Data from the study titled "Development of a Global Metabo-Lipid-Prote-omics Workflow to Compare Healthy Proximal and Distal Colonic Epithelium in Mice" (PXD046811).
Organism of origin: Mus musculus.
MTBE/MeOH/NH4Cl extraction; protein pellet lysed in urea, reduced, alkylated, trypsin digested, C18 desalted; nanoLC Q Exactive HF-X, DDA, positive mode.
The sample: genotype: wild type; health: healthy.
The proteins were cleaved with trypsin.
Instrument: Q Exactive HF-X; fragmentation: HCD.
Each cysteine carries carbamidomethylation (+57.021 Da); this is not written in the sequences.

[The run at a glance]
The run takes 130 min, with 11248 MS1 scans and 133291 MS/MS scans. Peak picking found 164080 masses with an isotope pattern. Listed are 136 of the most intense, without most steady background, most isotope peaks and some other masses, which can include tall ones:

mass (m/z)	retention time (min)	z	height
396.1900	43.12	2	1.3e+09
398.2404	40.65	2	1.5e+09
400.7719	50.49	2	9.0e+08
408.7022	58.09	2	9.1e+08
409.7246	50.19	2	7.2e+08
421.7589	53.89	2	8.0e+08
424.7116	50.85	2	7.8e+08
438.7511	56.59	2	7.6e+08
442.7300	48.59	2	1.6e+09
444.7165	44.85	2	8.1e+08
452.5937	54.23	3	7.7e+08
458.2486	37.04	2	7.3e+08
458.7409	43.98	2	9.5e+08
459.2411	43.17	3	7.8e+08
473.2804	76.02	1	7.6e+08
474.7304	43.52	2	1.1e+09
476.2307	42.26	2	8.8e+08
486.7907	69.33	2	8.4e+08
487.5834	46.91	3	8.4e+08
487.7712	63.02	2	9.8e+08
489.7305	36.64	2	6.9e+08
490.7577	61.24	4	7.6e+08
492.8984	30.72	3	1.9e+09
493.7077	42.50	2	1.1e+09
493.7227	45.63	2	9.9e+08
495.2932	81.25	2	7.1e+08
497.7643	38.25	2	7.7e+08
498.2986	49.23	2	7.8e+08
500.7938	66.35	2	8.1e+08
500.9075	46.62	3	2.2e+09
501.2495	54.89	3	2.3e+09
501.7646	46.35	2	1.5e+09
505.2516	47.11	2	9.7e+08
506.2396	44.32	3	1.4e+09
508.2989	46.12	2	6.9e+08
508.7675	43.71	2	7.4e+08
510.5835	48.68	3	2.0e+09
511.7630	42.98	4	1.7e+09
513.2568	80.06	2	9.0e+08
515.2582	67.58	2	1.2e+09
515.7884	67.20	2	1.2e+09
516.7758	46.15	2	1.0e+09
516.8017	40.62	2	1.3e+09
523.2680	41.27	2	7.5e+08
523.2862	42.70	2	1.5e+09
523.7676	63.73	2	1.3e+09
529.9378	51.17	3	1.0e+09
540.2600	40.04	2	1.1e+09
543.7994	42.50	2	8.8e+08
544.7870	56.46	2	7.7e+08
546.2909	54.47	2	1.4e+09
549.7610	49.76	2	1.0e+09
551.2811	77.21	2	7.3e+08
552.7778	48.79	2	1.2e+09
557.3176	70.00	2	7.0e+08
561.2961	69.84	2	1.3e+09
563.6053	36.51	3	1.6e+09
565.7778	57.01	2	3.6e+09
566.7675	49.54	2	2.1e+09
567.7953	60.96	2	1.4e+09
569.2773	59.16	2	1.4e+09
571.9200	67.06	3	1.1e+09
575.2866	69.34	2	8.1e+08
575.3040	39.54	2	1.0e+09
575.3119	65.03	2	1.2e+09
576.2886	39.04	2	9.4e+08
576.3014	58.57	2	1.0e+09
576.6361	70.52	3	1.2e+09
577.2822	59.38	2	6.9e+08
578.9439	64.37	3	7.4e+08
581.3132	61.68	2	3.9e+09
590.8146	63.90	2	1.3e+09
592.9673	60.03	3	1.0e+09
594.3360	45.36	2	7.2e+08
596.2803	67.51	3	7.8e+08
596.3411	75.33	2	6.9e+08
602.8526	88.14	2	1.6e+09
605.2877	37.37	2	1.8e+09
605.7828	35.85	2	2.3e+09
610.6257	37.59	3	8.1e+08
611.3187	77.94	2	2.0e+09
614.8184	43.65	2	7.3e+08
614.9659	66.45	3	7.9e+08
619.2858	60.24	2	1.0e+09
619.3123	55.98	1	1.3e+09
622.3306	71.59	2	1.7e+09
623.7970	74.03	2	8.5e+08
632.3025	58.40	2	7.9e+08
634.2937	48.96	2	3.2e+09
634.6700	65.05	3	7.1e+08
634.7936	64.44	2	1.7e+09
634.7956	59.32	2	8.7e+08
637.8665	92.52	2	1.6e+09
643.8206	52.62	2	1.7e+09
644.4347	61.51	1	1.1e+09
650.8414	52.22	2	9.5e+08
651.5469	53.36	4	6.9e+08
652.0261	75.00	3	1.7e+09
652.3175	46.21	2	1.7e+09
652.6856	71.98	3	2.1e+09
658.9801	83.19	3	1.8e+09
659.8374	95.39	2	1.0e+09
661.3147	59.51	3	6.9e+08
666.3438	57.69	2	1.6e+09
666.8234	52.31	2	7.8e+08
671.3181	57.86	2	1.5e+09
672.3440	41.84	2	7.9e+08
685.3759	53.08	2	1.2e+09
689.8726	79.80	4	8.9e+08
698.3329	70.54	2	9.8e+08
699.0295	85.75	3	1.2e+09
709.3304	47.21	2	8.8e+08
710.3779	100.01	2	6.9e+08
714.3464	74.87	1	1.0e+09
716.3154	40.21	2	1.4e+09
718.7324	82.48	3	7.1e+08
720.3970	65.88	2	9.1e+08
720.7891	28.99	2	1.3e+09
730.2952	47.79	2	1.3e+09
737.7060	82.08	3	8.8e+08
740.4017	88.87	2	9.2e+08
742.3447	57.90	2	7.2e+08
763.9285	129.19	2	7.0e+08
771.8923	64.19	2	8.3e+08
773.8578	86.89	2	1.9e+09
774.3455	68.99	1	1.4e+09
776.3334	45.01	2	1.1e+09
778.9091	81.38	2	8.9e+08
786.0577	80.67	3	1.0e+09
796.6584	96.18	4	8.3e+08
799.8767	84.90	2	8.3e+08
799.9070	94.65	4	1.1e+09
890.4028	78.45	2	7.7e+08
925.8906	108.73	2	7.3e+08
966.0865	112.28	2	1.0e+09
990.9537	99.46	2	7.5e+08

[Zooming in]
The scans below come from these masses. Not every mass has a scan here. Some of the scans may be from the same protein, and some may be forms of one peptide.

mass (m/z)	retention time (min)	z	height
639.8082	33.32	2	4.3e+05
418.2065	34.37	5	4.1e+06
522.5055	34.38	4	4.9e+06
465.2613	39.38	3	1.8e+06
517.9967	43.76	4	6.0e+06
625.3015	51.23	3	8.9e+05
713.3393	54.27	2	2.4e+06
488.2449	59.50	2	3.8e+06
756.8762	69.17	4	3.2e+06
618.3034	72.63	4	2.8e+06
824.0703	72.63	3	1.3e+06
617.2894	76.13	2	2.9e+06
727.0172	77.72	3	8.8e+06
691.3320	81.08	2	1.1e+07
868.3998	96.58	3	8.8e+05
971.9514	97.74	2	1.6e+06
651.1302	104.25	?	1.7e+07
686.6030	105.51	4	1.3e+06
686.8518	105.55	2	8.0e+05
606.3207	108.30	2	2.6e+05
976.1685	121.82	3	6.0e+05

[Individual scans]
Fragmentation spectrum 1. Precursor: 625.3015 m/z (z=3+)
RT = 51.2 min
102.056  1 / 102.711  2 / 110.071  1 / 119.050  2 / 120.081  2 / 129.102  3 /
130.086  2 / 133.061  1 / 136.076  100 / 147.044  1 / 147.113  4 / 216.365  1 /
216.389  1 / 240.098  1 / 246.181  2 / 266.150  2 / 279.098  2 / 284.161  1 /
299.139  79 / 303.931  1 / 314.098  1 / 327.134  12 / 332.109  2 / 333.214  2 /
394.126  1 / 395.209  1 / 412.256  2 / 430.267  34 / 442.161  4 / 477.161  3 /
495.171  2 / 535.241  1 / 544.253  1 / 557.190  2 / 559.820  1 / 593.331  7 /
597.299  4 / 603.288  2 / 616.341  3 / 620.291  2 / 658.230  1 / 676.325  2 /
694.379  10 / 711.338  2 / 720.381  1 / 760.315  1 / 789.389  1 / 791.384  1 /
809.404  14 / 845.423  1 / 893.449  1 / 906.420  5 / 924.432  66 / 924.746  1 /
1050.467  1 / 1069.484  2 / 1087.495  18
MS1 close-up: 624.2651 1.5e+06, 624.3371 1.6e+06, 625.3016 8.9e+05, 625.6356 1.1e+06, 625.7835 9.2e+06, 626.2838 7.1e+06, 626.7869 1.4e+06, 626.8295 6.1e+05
Annotation: 147.113 y1, 597.299 y5, 711.338 y6, 603.288 b5, 1050.467 b9, 129.102 y1-H2O, 130.086 y1-NH3, 102.056 imm E, 110.071 imm H, 120.081 imm F
Proposed peptides:
- KNCTVFANDLNPESHK - probable
Probably mixed in: YYDDTYPSVK, charge 2, m/z 625.78; its peaks: 246.181 y2, 327.134 b2, 333.214 y3, 430.267 y4, 442.161 b3, 557.190 b4, 593.331 y5, 694.379 y6, 809.404 y7, 924.432 y8, 1087.495 y9

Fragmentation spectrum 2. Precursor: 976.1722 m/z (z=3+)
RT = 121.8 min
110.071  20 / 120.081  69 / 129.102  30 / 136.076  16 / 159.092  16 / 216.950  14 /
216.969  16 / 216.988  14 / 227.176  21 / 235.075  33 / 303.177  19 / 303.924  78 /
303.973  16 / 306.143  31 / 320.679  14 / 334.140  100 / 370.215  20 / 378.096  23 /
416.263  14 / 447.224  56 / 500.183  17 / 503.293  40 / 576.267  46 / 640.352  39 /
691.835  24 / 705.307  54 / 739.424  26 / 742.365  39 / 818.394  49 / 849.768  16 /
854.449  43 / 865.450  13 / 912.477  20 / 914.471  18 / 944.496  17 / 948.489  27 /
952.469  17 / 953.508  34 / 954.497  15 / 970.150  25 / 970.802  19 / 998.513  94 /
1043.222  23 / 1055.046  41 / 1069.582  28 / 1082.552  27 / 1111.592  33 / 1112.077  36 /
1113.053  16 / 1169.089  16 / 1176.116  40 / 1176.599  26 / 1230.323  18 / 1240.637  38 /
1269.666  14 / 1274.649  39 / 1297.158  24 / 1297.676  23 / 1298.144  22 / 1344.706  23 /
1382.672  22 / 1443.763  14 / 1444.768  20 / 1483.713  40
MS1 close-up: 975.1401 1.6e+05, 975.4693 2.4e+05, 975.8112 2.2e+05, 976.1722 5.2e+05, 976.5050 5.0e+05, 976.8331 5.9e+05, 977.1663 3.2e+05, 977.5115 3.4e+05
Annotation: 303.177 y3, 416.263 y4, 503.293 y5, 640.352 y6, 320.679 y6^2, 739.424 y7, 370.215 y7^2, 854.449 y8, 953.508 y9, 1082.552 y10, 1382.672 y14, 691.835 y14^2, 1483.713 y15, 742.365 y15^2, 912.477 y18^2, 998.513 y20^2, 1055.046 y21^2, 1111.592 y22^2, 1176.116 y23^2, 1240.637 y24^2, 334.140 b3, 447.224 b4, 576.267 b5, 705.307 b6, 818.394 b7, 1344.706 b12, 1443.763 b13, 306.143 a3, 970.150 precursor-H2O^3, 227.176 internal LL, 110.071 imm H, 120.081 imm F, 1444.768 b13+i
Proposed peptides:
- [Acetyl]-SGFLEELLGDKLVTGGGEEVDVHSLGAR - probable

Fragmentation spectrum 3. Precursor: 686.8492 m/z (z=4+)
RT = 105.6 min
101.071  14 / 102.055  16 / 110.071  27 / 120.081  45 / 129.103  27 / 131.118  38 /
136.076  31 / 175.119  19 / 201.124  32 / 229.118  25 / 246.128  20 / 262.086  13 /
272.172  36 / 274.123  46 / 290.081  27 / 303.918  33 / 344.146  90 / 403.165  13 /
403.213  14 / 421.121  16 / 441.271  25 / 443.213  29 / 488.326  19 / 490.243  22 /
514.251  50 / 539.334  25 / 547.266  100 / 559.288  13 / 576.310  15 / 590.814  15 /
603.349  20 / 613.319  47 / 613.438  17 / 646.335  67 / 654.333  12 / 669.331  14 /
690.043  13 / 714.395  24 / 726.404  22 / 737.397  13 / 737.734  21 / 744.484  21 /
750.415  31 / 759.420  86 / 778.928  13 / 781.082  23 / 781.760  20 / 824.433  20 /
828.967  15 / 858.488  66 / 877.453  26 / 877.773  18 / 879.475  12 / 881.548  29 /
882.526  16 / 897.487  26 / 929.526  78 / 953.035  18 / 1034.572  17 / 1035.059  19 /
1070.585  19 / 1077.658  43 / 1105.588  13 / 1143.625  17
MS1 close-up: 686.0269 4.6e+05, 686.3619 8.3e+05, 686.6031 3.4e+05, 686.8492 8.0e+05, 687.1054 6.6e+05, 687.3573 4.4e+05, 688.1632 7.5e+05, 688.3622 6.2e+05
Annotation: 175.119 y1, 613.438 y5, 744.484 y6, 881.548 y7, 441.271 y7^2, 1077.658 y9, 539.334 y9^2, 828.967 y14^2, 953.035 y16^2, 1034.572 y17^2, 690.043 y17^3, 1105.588 y19^2, 737.397 y19^3, 781.082 y20^3, 877.453 y22^3, 274.123 b2, 403.165 b3, 246.128 a2, 421.121 internal CEM, 101.071 imm Q, 102.055 imm E, 110.071 imm H, 120.081 imm F, 136.076 imm Y, 737.734 y19^3+i
Proposed peptides:
- ICEMAAYFTHSNLQPVHMILVLR selected as M+1 - unlikely
- ICEMAAYFTHSN[Deamidated]LQPVHMILVLR - unlikely
Either deamidation, or the instrument picked a heavier isotope.

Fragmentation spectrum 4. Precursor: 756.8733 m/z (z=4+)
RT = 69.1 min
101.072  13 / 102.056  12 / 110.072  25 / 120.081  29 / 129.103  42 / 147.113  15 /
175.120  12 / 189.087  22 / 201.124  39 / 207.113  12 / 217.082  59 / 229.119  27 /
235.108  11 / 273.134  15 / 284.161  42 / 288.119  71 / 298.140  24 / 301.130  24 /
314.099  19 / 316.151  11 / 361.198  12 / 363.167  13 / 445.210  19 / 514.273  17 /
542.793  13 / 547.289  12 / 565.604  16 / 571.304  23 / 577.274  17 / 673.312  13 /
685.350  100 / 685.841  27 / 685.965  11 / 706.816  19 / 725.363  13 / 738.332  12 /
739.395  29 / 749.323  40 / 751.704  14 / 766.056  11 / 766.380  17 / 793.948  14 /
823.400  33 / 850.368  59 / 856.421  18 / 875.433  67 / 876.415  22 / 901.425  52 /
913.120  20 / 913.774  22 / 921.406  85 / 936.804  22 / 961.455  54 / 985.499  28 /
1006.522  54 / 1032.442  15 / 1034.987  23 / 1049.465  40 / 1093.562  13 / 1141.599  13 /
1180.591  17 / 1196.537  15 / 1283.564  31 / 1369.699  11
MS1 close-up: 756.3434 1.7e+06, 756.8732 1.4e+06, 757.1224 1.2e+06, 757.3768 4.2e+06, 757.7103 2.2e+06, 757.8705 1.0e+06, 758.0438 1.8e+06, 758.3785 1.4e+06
Annotation: 175.120 y1, 514.273 y5, 961.455 y18^2, 1034.987 y19^2, 766.056 y21^3, 823.400 y23^3, 856.421 y24^3, 875.433 y25^3, 913.120 y26^3, 936.804 y27^3, 217.082 b2, 288.119 b3, 189.087 a2, 101.072 imm Q, 102.056 imm E, 110.072 imm H, 120.081 imm F
Proposed peptides:
- SEALGVGDVKFPSEMNAQGDKVHNPAGNR - probable
Probably mixed in: EVSFQATGDSEWR, charge 2, m/z 756.34; its peaks: 229.119 b2, 316.151 b3, 361.198 y2, 577.274 y4, 749.323 y6, 850.368 y7, 921.406 y8, 1049.465 y9, 1196.537 y10, 1283.564 y11

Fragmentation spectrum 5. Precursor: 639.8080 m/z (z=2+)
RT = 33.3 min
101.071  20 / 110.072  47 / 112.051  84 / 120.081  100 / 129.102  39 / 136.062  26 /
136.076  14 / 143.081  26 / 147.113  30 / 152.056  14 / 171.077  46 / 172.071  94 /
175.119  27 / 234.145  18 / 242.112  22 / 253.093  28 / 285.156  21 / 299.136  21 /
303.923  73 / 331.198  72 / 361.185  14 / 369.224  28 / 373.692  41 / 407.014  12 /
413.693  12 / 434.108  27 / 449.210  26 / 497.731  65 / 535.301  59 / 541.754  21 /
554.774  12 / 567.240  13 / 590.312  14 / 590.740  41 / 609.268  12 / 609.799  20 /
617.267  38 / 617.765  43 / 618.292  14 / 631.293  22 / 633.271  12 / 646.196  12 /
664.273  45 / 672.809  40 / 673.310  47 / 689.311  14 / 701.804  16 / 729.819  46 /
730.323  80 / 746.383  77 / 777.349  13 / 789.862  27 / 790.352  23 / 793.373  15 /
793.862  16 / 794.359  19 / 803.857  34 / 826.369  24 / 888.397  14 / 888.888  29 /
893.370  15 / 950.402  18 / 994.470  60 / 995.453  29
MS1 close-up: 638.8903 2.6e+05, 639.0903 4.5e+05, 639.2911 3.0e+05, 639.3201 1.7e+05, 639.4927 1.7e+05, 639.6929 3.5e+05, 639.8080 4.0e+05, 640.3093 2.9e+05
Annotation: 147.113 y1, 234.145 y2, 331.198 y3, 689.311 y6, 826.369 y7, 413.693 y7^2, 449.210 y8^2, 994.470 y9, 497.731 y9^2, 172.071 b1, 285.156 b2, 590.312 b5, 129.102 y1-H2O, 631.293 precursor-NH3^2, 664.273 internal PAHDQD, 101.071 imm Q, 110.072 imm H
Proposed peptides:
- [Carbamyl]-QLPAHDQDPSK - probable

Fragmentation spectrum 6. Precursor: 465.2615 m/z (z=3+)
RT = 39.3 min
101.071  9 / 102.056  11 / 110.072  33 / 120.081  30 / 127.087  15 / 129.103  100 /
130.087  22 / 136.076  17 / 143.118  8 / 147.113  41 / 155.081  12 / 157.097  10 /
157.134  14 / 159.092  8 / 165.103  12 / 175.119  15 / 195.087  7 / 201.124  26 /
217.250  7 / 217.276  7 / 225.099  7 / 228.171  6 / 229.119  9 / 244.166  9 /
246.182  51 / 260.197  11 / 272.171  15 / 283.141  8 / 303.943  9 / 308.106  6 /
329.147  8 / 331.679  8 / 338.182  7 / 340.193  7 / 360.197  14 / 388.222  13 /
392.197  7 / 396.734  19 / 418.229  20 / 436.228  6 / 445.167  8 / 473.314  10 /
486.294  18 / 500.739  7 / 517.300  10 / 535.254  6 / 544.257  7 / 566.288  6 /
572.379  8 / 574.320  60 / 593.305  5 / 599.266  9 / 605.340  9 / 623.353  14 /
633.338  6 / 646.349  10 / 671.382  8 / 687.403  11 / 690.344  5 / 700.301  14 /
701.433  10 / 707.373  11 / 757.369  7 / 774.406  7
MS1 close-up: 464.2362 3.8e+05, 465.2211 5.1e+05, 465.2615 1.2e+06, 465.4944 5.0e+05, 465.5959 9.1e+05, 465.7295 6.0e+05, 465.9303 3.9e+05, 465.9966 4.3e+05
Annotation: 147.113 y1, 246.182 y2, 418.229 y4, 517.300 y5, 574.320 y6, 687.403 y7, 633.338 y12^2, 707.373 b6, 129.103 y1-H2O, 130.087 y1-NH3, 228.171 y2-H2O, 690.344 b6-NH3, 566.288 b11-NH3^2, 329.147 internal GVGD, 102.056 imm E, 136.076 imm Y
Proposed peptides:
- KYKSEALGVGDVK - confident

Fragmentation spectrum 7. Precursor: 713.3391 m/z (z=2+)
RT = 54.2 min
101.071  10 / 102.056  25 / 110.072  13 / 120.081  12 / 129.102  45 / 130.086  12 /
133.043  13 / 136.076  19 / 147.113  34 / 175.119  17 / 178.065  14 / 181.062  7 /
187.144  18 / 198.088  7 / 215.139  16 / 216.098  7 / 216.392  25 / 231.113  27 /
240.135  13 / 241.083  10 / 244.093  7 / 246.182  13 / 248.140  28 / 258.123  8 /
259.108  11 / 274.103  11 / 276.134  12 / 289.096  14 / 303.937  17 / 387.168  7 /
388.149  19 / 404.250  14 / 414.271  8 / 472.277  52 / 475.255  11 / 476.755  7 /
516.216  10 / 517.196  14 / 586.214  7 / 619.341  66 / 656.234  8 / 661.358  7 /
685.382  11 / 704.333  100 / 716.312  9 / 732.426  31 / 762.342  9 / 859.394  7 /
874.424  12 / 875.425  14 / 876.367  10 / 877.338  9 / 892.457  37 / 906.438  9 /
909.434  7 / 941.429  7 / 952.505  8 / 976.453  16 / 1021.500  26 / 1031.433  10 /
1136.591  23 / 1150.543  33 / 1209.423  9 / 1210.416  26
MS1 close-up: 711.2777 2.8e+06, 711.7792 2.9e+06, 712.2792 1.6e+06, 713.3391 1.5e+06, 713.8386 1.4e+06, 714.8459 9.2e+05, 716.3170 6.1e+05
Annotation: 147.113 y1, 246.182 y2, 404.250 y4, 619.341 y6, 732.426 y7, 892.457 y8, 1021.500 y9, 1150.543 y10, 276.134 b2, 129.102 y1-H2O, 130.086 y1-NH3, 875.425 y8-NH3, 258.123 b2-H2O, 259.108 b2-NH3, 387.168 b3-H2O, 388.149 b3-NH3, 517.196 b4-NH3, 877.338 b7-NH3, 101.071 a1, 248.140 a2, 704.333 precursor-H2O^2, 198.088 internal SQ-H2O, 216.098 internal SQ, 102.056 imm E, 120.081 imm F, 133.043 imm C(cam)
Proposed peptides:
- QFEECISQSAVK - confident

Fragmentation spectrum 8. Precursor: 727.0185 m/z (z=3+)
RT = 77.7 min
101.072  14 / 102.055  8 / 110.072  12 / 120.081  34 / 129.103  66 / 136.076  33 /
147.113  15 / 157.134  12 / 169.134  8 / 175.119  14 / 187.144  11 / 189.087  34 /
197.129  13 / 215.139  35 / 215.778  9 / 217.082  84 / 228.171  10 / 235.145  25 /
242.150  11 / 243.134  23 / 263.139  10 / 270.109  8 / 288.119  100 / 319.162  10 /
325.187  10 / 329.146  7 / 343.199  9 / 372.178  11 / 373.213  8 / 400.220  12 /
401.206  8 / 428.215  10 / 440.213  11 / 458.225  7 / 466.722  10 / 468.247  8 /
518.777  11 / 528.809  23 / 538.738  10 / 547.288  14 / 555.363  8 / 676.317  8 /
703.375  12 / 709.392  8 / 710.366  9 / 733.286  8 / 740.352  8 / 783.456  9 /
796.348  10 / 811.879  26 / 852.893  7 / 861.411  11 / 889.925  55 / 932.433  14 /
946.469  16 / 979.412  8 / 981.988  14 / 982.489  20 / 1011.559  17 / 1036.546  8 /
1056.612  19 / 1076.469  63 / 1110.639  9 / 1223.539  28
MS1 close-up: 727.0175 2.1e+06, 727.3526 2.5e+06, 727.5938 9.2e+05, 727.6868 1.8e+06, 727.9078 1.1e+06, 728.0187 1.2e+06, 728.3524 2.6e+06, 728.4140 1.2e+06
Against scan 4, this peptide measures about 845.43 Da lighter. Recurring here: that scan's b2 and b3. Moved by the same mass, divided by the ion's charge: that scan's y18^2 to 538.738 (y10^2 here).
Annotation: 147.113 y1, 319.162 y3, 979.412 y9, 1076.469 y10, 538.738 y10^2, 1223.539 y11, 676.317 y12^2, 811.879 y15^2, 861.411 y16^2, 889.925 y17^2, 946.469 y18^2, 981.988 y19^2, 217.082 b2, 288.119 b3, 401.206 b4, 458.225 b5, 129.103 y1-H2O, 852.893 y16-NH3^2, 270.109 b3-H2O, 440.213 b5-H2O, 189.087 a2, 228.171 internal VK, 242.150 internal ALG, 329.146 internal GVGD, 343.199 internal DVK, 400.220 internal GDVK, 101.072 imm Q, 102.055 imm E, 120.081 imm F, 982.489 y19^2+i
Proposed peptides:
- SEALGVGDVKFPSEMNAQGDK - confident

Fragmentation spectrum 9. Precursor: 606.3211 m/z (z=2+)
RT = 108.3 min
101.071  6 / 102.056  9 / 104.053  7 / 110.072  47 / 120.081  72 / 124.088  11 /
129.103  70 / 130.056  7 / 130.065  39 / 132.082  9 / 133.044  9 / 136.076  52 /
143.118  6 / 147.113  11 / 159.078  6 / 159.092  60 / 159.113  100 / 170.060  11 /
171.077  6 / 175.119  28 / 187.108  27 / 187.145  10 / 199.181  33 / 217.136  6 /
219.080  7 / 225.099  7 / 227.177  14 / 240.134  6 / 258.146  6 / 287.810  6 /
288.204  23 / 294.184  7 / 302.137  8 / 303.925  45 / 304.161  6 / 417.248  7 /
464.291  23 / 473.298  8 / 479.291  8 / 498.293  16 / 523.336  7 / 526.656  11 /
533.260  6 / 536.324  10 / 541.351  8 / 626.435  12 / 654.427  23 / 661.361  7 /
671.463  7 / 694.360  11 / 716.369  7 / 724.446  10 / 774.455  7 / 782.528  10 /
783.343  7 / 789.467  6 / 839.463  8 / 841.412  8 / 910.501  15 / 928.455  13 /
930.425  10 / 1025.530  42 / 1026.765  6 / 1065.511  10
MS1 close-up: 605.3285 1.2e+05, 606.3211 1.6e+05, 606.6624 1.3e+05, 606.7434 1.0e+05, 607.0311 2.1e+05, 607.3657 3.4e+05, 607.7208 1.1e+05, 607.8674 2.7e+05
Annotation: 147.113 y1, 294.184 y2, 464.291 y4, 724.446 y6, 839.463 y7, 910.501 y8, 1025.530 y9, 187.108 b2, 302.137 b3, 1065.511 b10, 129.103 y1-H2O, 159.113 a2, 120.081 imm F
Proposed peptides:
- SVDADFLGLFK - confident

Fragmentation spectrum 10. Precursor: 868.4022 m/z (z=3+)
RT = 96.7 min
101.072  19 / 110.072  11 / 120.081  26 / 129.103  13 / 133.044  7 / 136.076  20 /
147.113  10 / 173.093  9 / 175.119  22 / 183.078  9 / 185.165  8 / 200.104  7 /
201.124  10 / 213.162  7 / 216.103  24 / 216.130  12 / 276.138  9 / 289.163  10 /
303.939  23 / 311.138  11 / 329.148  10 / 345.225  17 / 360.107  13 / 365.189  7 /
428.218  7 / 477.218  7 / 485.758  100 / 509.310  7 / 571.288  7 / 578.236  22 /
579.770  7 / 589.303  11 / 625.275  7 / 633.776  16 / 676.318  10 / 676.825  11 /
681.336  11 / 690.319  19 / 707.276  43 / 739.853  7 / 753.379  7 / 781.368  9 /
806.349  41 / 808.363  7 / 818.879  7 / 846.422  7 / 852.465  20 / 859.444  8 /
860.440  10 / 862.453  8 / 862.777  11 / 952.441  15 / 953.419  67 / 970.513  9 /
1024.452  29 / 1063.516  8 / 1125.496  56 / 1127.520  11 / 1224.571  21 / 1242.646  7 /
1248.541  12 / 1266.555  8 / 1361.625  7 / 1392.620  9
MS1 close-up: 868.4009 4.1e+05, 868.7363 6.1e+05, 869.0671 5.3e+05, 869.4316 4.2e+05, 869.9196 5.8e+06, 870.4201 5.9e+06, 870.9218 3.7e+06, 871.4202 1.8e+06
Annotation: 175.119 y1, 289.163 y3, 578.236 y5, 707.276 y6, 806.349 y7, 953.419 y8, 477.218 y8^2, 1024.452 y9, 1125.496 y10, 1224.571 y11, 329.148 b3, 428.218 b4, 952.441 b8, 1266.555 b11, 633.776 b11^2, 690.319 b12^2, 739.853 b13^2, 183.078 b2-H2O, 311.138 b3-H2O, 1248.541 b11-H2O, 1361.625 b12-H2O, 781.368 b14-H2O^2, 173.093 a2, 185.165 internal LV-CO, 200.104 internal AQ, 201.124 internal VT, 213.162 internal LV, 101.072 imm Q, 110.072 imm H, 120.081 imm F, 133.044 imm C(cam)
Proposed peptides:
- EAQVNIHCPCGLVTAFVECEGGR - confident

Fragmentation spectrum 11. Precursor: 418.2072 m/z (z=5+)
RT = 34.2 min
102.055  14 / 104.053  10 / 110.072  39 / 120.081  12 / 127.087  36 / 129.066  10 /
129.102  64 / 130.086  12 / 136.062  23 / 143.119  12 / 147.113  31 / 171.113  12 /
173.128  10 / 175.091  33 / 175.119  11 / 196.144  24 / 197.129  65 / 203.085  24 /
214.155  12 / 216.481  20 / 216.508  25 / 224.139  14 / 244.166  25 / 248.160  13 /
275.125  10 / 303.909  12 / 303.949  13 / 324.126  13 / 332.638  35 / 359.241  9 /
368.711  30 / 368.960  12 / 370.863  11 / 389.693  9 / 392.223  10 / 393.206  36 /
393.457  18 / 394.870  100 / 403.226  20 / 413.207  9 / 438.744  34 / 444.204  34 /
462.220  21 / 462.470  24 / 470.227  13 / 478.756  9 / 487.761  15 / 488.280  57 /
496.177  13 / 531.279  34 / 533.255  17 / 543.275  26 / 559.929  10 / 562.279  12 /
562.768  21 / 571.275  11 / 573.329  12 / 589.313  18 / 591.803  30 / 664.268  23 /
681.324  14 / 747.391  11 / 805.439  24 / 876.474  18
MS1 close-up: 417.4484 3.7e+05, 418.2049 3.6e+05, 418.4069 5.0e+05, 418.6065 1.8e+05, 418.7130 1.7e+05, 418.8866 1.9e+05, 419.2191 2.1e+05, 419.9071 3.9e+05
Annotation: 147.113 y1, 244.166 y2, 573.329 y5, 543.275 y9^2, 591.803 y10^2, 394.870 y10^3, 559.929 y14^3, 129.102 y1-H2O, 130.086 y1-NH3, 224.139 b2-H2O, 444.204 b8-H2O^2, 214.155 a2, 496.177 internal HDQD, 664.268 internal PAHDQD, 102.055 imm E, 110.072 imm H
Proposed peptides:
- QLPAHDQDPSKCHELSPK - probable

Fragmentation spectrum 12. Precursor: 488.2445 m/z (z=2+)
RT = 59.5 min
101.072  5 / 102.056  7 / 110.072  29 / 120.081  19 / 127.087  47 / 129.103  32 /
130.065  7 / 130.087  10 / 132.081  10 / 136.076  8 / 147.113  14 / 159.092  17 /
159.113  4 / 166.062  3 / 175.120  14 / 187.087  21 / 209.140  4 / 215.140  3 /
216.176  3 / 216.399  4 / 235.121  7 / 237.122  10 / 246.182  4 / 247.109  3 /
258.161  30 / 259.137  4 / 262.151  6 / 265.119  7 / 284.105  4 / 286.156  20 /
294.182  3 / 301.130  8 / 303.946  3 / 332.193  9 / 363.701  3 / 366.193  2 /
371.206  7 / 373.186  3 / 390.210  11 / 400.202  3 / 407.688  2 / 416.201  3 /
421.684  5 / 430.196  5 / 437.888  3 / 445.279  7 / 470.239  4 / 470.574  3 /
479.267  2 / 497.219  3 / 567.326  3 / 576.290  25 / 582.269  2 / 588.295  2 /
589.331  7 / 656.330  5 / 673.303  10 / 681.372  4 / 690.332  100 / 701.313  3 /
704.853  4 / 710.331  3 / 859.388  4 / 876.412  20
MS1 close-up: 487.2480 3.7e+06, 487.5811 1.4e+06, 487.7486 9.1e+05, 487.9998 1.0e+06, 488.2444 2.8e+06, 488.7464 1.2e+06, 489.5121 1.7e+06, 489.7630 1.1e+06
Annotation: 175.120 y1, 262.151 y2, 390.210 y3, 576.290 y4, 690.332 y5, 876.412 y6, 286.156 b2, 400.202 b3, 373.186 y3-NH3, 673.303 y5-NH3, 859.388 y6-NH3, 430.196 y6-NH3^2, 258.161 a2, 301.130 internal WN, 101.072 imm Q, 159.092 imm W
Proposed peptides:
- VWNWQSR - confident

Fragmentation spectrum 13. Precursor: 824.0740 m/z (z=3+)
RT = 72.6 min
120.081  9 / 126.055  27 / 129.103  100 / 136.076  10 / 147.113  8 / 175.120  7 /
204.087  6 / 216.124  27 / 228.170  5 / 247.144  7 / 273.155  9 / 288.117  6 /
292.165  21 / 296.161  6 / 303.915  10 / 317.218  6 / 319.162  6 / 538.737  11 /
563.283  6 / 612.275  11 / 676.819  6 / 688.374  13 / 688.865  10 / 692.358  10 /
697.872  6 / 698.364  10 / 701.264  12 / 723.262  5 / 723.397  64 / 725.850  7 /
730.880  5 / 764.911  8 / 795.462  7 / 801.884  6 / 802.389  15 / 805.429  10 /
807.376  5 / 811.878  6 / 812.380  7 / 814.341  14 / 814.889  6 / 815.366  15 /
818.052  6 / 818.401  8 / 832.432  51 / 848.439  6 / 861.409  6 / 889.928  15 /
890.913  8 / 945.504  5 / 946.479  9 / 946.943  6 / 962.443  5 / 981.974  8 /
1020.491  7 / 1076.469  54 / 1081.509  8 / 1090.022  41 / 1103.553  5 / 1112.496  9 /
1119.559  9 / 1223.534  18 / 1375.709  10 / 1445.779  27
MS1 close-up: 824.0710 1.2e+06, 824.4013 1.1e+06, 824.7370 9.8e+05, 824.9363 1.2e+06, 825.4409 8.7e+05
Against scan 8, the neutral mass is about 291.17 Da heavier. Recurring here: scan 8's y10, y10^2, y11, y15^2, y16^2, y17^2, y18^2 and y19^2. Shifted by that mass: scan 8's b4 to 692.358 (b6 here).
Annotation: 147.113 y1, 319.162 y3, 1076.469 y10, 538.737 y10^2, 1223.534 y11, 612.275 y11^2, 725.850 y13^2, 811.878 y15^2, 861.409 y16^2, 889.928 y17^2, 946.479 y18^2, 981.974 y19^2, 1090.022 y21^2, 292.165 b2, 692.358 b6, 848.439 b8, 1020.491 b10, 1119.559 b11, 697.872 b13^2, 129.103 y1-H2O, 1081.509 y21-NH3^2, 688.865 b13-H2O^2, 818.052 precursor-H2O^3, 818.401 precursor-NH3^3, 288.117 internal SEA, 120.081 imm F, 136.076 imm Y, 812.380 y15^2+i
Proposed peptides:
- YKSEALGVGDVKFPSEMNAQGDK - confident

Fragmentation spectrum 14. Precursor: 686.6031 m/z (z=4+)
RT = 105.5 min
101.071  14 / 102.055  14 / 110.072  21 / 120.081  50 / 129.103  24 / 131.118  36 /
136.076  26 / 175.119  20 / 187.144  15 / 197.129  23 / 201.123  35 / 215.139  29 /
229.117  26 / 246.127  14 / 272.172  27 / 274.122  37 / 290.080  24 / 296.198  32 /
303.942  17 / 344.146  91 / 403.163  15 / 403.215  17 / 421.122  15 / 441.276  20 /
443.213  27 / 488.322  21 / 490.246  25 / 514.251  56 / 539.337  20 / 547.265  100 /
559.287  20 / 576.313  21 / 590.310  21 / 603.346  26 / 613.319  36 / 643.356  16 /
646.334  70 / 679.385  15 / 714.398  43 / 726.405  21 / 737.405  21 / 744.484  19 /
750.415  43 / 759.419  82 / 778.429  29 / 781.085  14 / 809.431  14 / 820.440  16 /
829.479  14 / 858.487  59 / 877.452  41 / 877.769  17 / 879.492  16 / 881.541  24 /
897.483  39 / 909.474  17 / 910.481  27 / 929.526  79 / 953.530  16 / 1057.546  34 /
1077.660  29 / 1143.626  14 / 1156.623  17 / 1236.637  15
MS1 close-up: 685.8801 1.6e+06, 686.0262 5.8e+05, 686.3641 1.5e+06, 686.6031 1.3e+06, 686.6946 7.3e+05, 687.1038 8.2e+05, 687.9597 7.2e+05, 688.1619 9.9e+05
Annotation: 175.119 y1, 744.484 y6, 881.541 y7, 441.276 y7^2, 1077.660 y9, 539.337 y9^2, 879.492 y15^2, 737.405 y19^3, 781.085 y20^3, 877.452 y22^3, 274.122 b2, 403.163 b3, 246.127 a2, 421.122 internal CEM, 101.071 imm Q, 102.055 imm E, 110.072 imm H, 120.081 imm F, 136.076 imm Y
Proposed peptides:
- ICEMAAYFTHSNLQPVHMILVLR - probable
Probably mixed in: DLDVAVLVGSMPR, charge 2, m/z 686.37; its peaks: 229.117 b2, 272.172 y2, 344.146 b3, 403.215 y3, 443.213 b4, 490.246 y4, 514.251 b5, 547.265 y5, 613.319 b6, 646.334 y6, 726.405 b7, 759.419 y7, 858.487 y8, 929.526 y9, 1143.626 y11

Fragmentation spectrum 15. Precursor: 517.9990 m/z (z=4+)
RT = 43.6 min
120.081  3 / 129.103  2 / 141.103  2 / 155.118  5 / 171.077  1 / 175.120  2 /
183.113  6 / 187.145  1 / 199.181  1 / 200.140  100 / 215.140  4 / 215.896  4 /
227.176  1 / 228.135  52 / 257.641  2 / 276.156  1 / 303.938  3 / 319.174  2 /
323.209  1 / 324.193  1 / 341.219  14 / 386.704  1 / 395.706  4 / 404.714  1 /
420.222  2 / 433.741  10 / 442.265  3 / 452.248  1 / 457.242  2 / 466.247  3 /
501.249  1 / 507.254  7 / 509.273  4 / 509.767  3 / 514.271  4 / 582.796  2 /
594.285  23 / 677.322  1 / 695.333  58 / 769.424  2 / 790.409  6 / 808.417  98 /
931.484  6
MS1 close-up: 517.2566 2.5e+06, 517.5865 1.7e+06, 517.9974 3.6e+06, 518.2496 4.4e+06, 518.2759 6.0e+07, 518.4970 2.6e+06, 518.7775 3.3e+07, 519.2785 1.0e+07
Annotation: 175.120 y1, 514.271 y5, 257.641 y5^2, 582.796 y11^2, 594.285 b17^3, 120.081 imm F
Proposed peptides:
- FPSEMNAQGDKVHNPAGNR - possible

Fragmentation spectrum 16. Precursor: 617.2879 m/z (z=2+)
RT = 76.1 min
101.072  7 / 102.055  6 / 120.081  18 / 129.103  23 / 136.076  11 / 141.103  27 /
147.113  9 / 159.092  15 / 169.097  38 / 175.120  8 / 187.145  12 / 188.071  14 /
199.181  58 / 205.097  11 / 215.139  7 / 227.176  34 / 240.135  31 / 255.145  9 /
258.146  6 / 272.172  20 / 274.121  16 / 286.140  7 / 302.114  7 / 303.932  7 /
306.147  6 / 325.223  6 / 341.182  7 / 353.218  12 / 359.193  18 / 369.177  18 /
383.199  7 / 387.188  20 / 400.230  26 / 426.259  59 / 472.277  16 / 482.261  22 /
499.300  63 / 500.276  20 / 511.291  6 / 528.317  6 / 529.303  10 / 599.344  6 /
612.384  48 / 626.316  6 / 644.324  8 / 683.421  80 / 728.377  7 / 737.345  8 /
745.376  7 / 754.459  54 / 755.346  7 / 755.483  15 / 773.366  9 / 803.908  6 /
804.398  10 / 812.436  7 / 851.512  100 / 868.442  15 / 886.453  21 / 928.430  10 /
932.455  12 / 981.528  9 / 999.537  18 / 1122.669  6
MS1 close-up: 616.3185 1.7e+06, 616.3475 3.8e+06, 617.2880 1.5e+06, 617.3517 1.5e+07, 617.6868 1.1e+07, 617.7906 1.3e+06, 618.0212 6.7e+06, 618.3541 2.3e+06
Annotation: 205.097 y1, 306.147 y2, 804.398 y6, 932.455 y7, 302.114 b2, 928.430 b7, 274.121 a2, 101.072 imm Q, 159.092 imm W
Proposed peptides:
- DWQQRVDTW - possible

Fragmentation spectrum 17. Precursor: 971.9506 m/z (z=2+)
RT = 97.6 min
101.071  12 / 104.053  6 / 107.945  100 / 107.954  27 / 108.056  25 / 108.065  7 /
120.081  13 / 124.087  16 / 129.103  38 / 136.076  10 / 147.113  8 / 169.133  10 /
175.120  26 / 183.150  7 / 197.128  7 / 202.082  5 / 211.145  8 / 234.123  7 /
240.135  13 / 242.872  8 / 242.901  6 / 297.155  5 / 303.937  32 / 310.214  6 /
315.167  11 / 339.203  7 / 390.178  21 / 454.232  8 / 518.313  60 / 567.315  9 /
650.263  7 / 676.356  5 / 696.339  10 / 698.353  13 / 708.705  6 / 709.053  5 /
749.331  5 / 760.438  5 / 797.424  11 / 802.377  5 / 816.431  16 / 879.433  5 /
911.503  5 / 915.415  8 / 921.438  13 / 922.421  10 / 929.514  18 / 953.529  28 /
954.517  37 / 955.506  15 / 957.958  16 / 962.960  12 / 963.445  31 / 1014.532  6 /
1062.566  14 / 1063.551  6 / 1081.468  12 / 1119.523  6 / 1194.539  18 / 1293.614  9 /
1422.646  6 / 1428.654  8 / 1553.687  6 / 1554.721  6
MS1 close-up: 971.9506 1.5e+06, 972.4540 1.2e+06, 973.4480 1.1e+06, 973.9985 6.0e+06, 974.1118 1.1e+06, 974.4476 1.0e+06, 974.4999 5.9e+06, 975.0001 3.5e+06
Annotation: 147.113 y1, 921.438 y8, 1081.468 y9, 1194.539 y10, 1293.614 y11, 1422.646 y12, 1553.687 y13, 390.178 b3, 650.263 b5, 749.331 b6, 129.103 y1-H2O, 234.123 a2, 101.071 imm Q, 104.053 imm M, 120.081 imm F
Proposed peptides:
- NFQMEVLCGEENMLTK - probable

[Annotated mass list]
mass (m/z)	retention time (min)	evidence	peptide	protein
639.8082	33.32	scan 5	[Carbamyl]-QLPAHDQDPSK	Tes
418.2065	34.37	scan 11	QLPAHDQDPSKCHELSPK	Tes
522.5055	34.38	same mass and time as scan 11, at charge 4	QLPAHDQDPSKCHELSPK	Tes
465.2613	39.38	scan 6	KYKSEALGVGDVK	Tes
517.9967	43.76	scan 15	FPSEMNAQGDKVHNPAGNR (uncertain)	Tes, if the peptide is right
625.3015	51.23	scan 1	KNCTVFANDLNPESHK	Trmt5
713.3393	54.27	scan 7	QFEECISQSAVK	Mfn2
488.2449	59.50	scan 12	VWNWQSR	Copa
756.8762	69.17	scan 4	SEALGVGDVKFPSEMNAQGDKVHNPAGNR	Tes
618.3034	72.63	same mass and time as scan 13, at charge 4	YKSEALGVGDVKFPSEMNAQGDK	Tes
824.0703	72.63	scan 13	YKSEALGVGDVKFPSEMNAQGDK	Tes
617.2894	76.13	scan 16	DWQQRVDTW (only a guess)	Rpl13, if the peptide is right
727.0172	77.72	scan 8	SEALGVGDVKFPSEMNAQGDK	Tes
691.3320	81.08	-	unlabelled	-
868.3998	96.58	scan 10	EAQVNIHCPCGLVTAFVECEGGR	L3hypdh
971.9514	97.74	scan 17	NFQMEVLCGEENMLTK	Trmt5
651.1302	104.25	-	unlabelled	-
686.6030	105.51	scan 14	ICEMAAYFTHSNLQPVHMILVLR	Copa
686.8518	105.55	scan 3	ICEMAAYFTHSNLQPVHMILVLR selected as M+1 (only a guess)	Copa, if the peptide is right
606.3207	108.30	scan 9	SVDADFLGLFK	Crybg1
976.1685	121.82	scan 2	[Acetyl]-SGFLEELLGDKLVTGGGEEVDVHSLGAR	Nxn

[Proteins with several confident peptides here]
- Scans 1 and 17: 2 peptides of tRNA (guanine(37)-N(1))-methyltransferase (Trmt5, Q9D0C4). These scans cover residues 242-257 and 312-327 of its 501 residues.
- Scans 4, 5, 6, 8, 11 and 13: 6 peptides of Testin (Tes, Q921W7). These scans cover residues 153-170 and 181-212 of its 419 residues. Scan 15 may belong here too.
- Scans 12 and 14: 2 peptides of Coatomer subunit alpha (Copa, Q8CIE6). These scans cover residues 119-125 and 1084-1106 of its 1224 residues. Scan 3 may belong here too.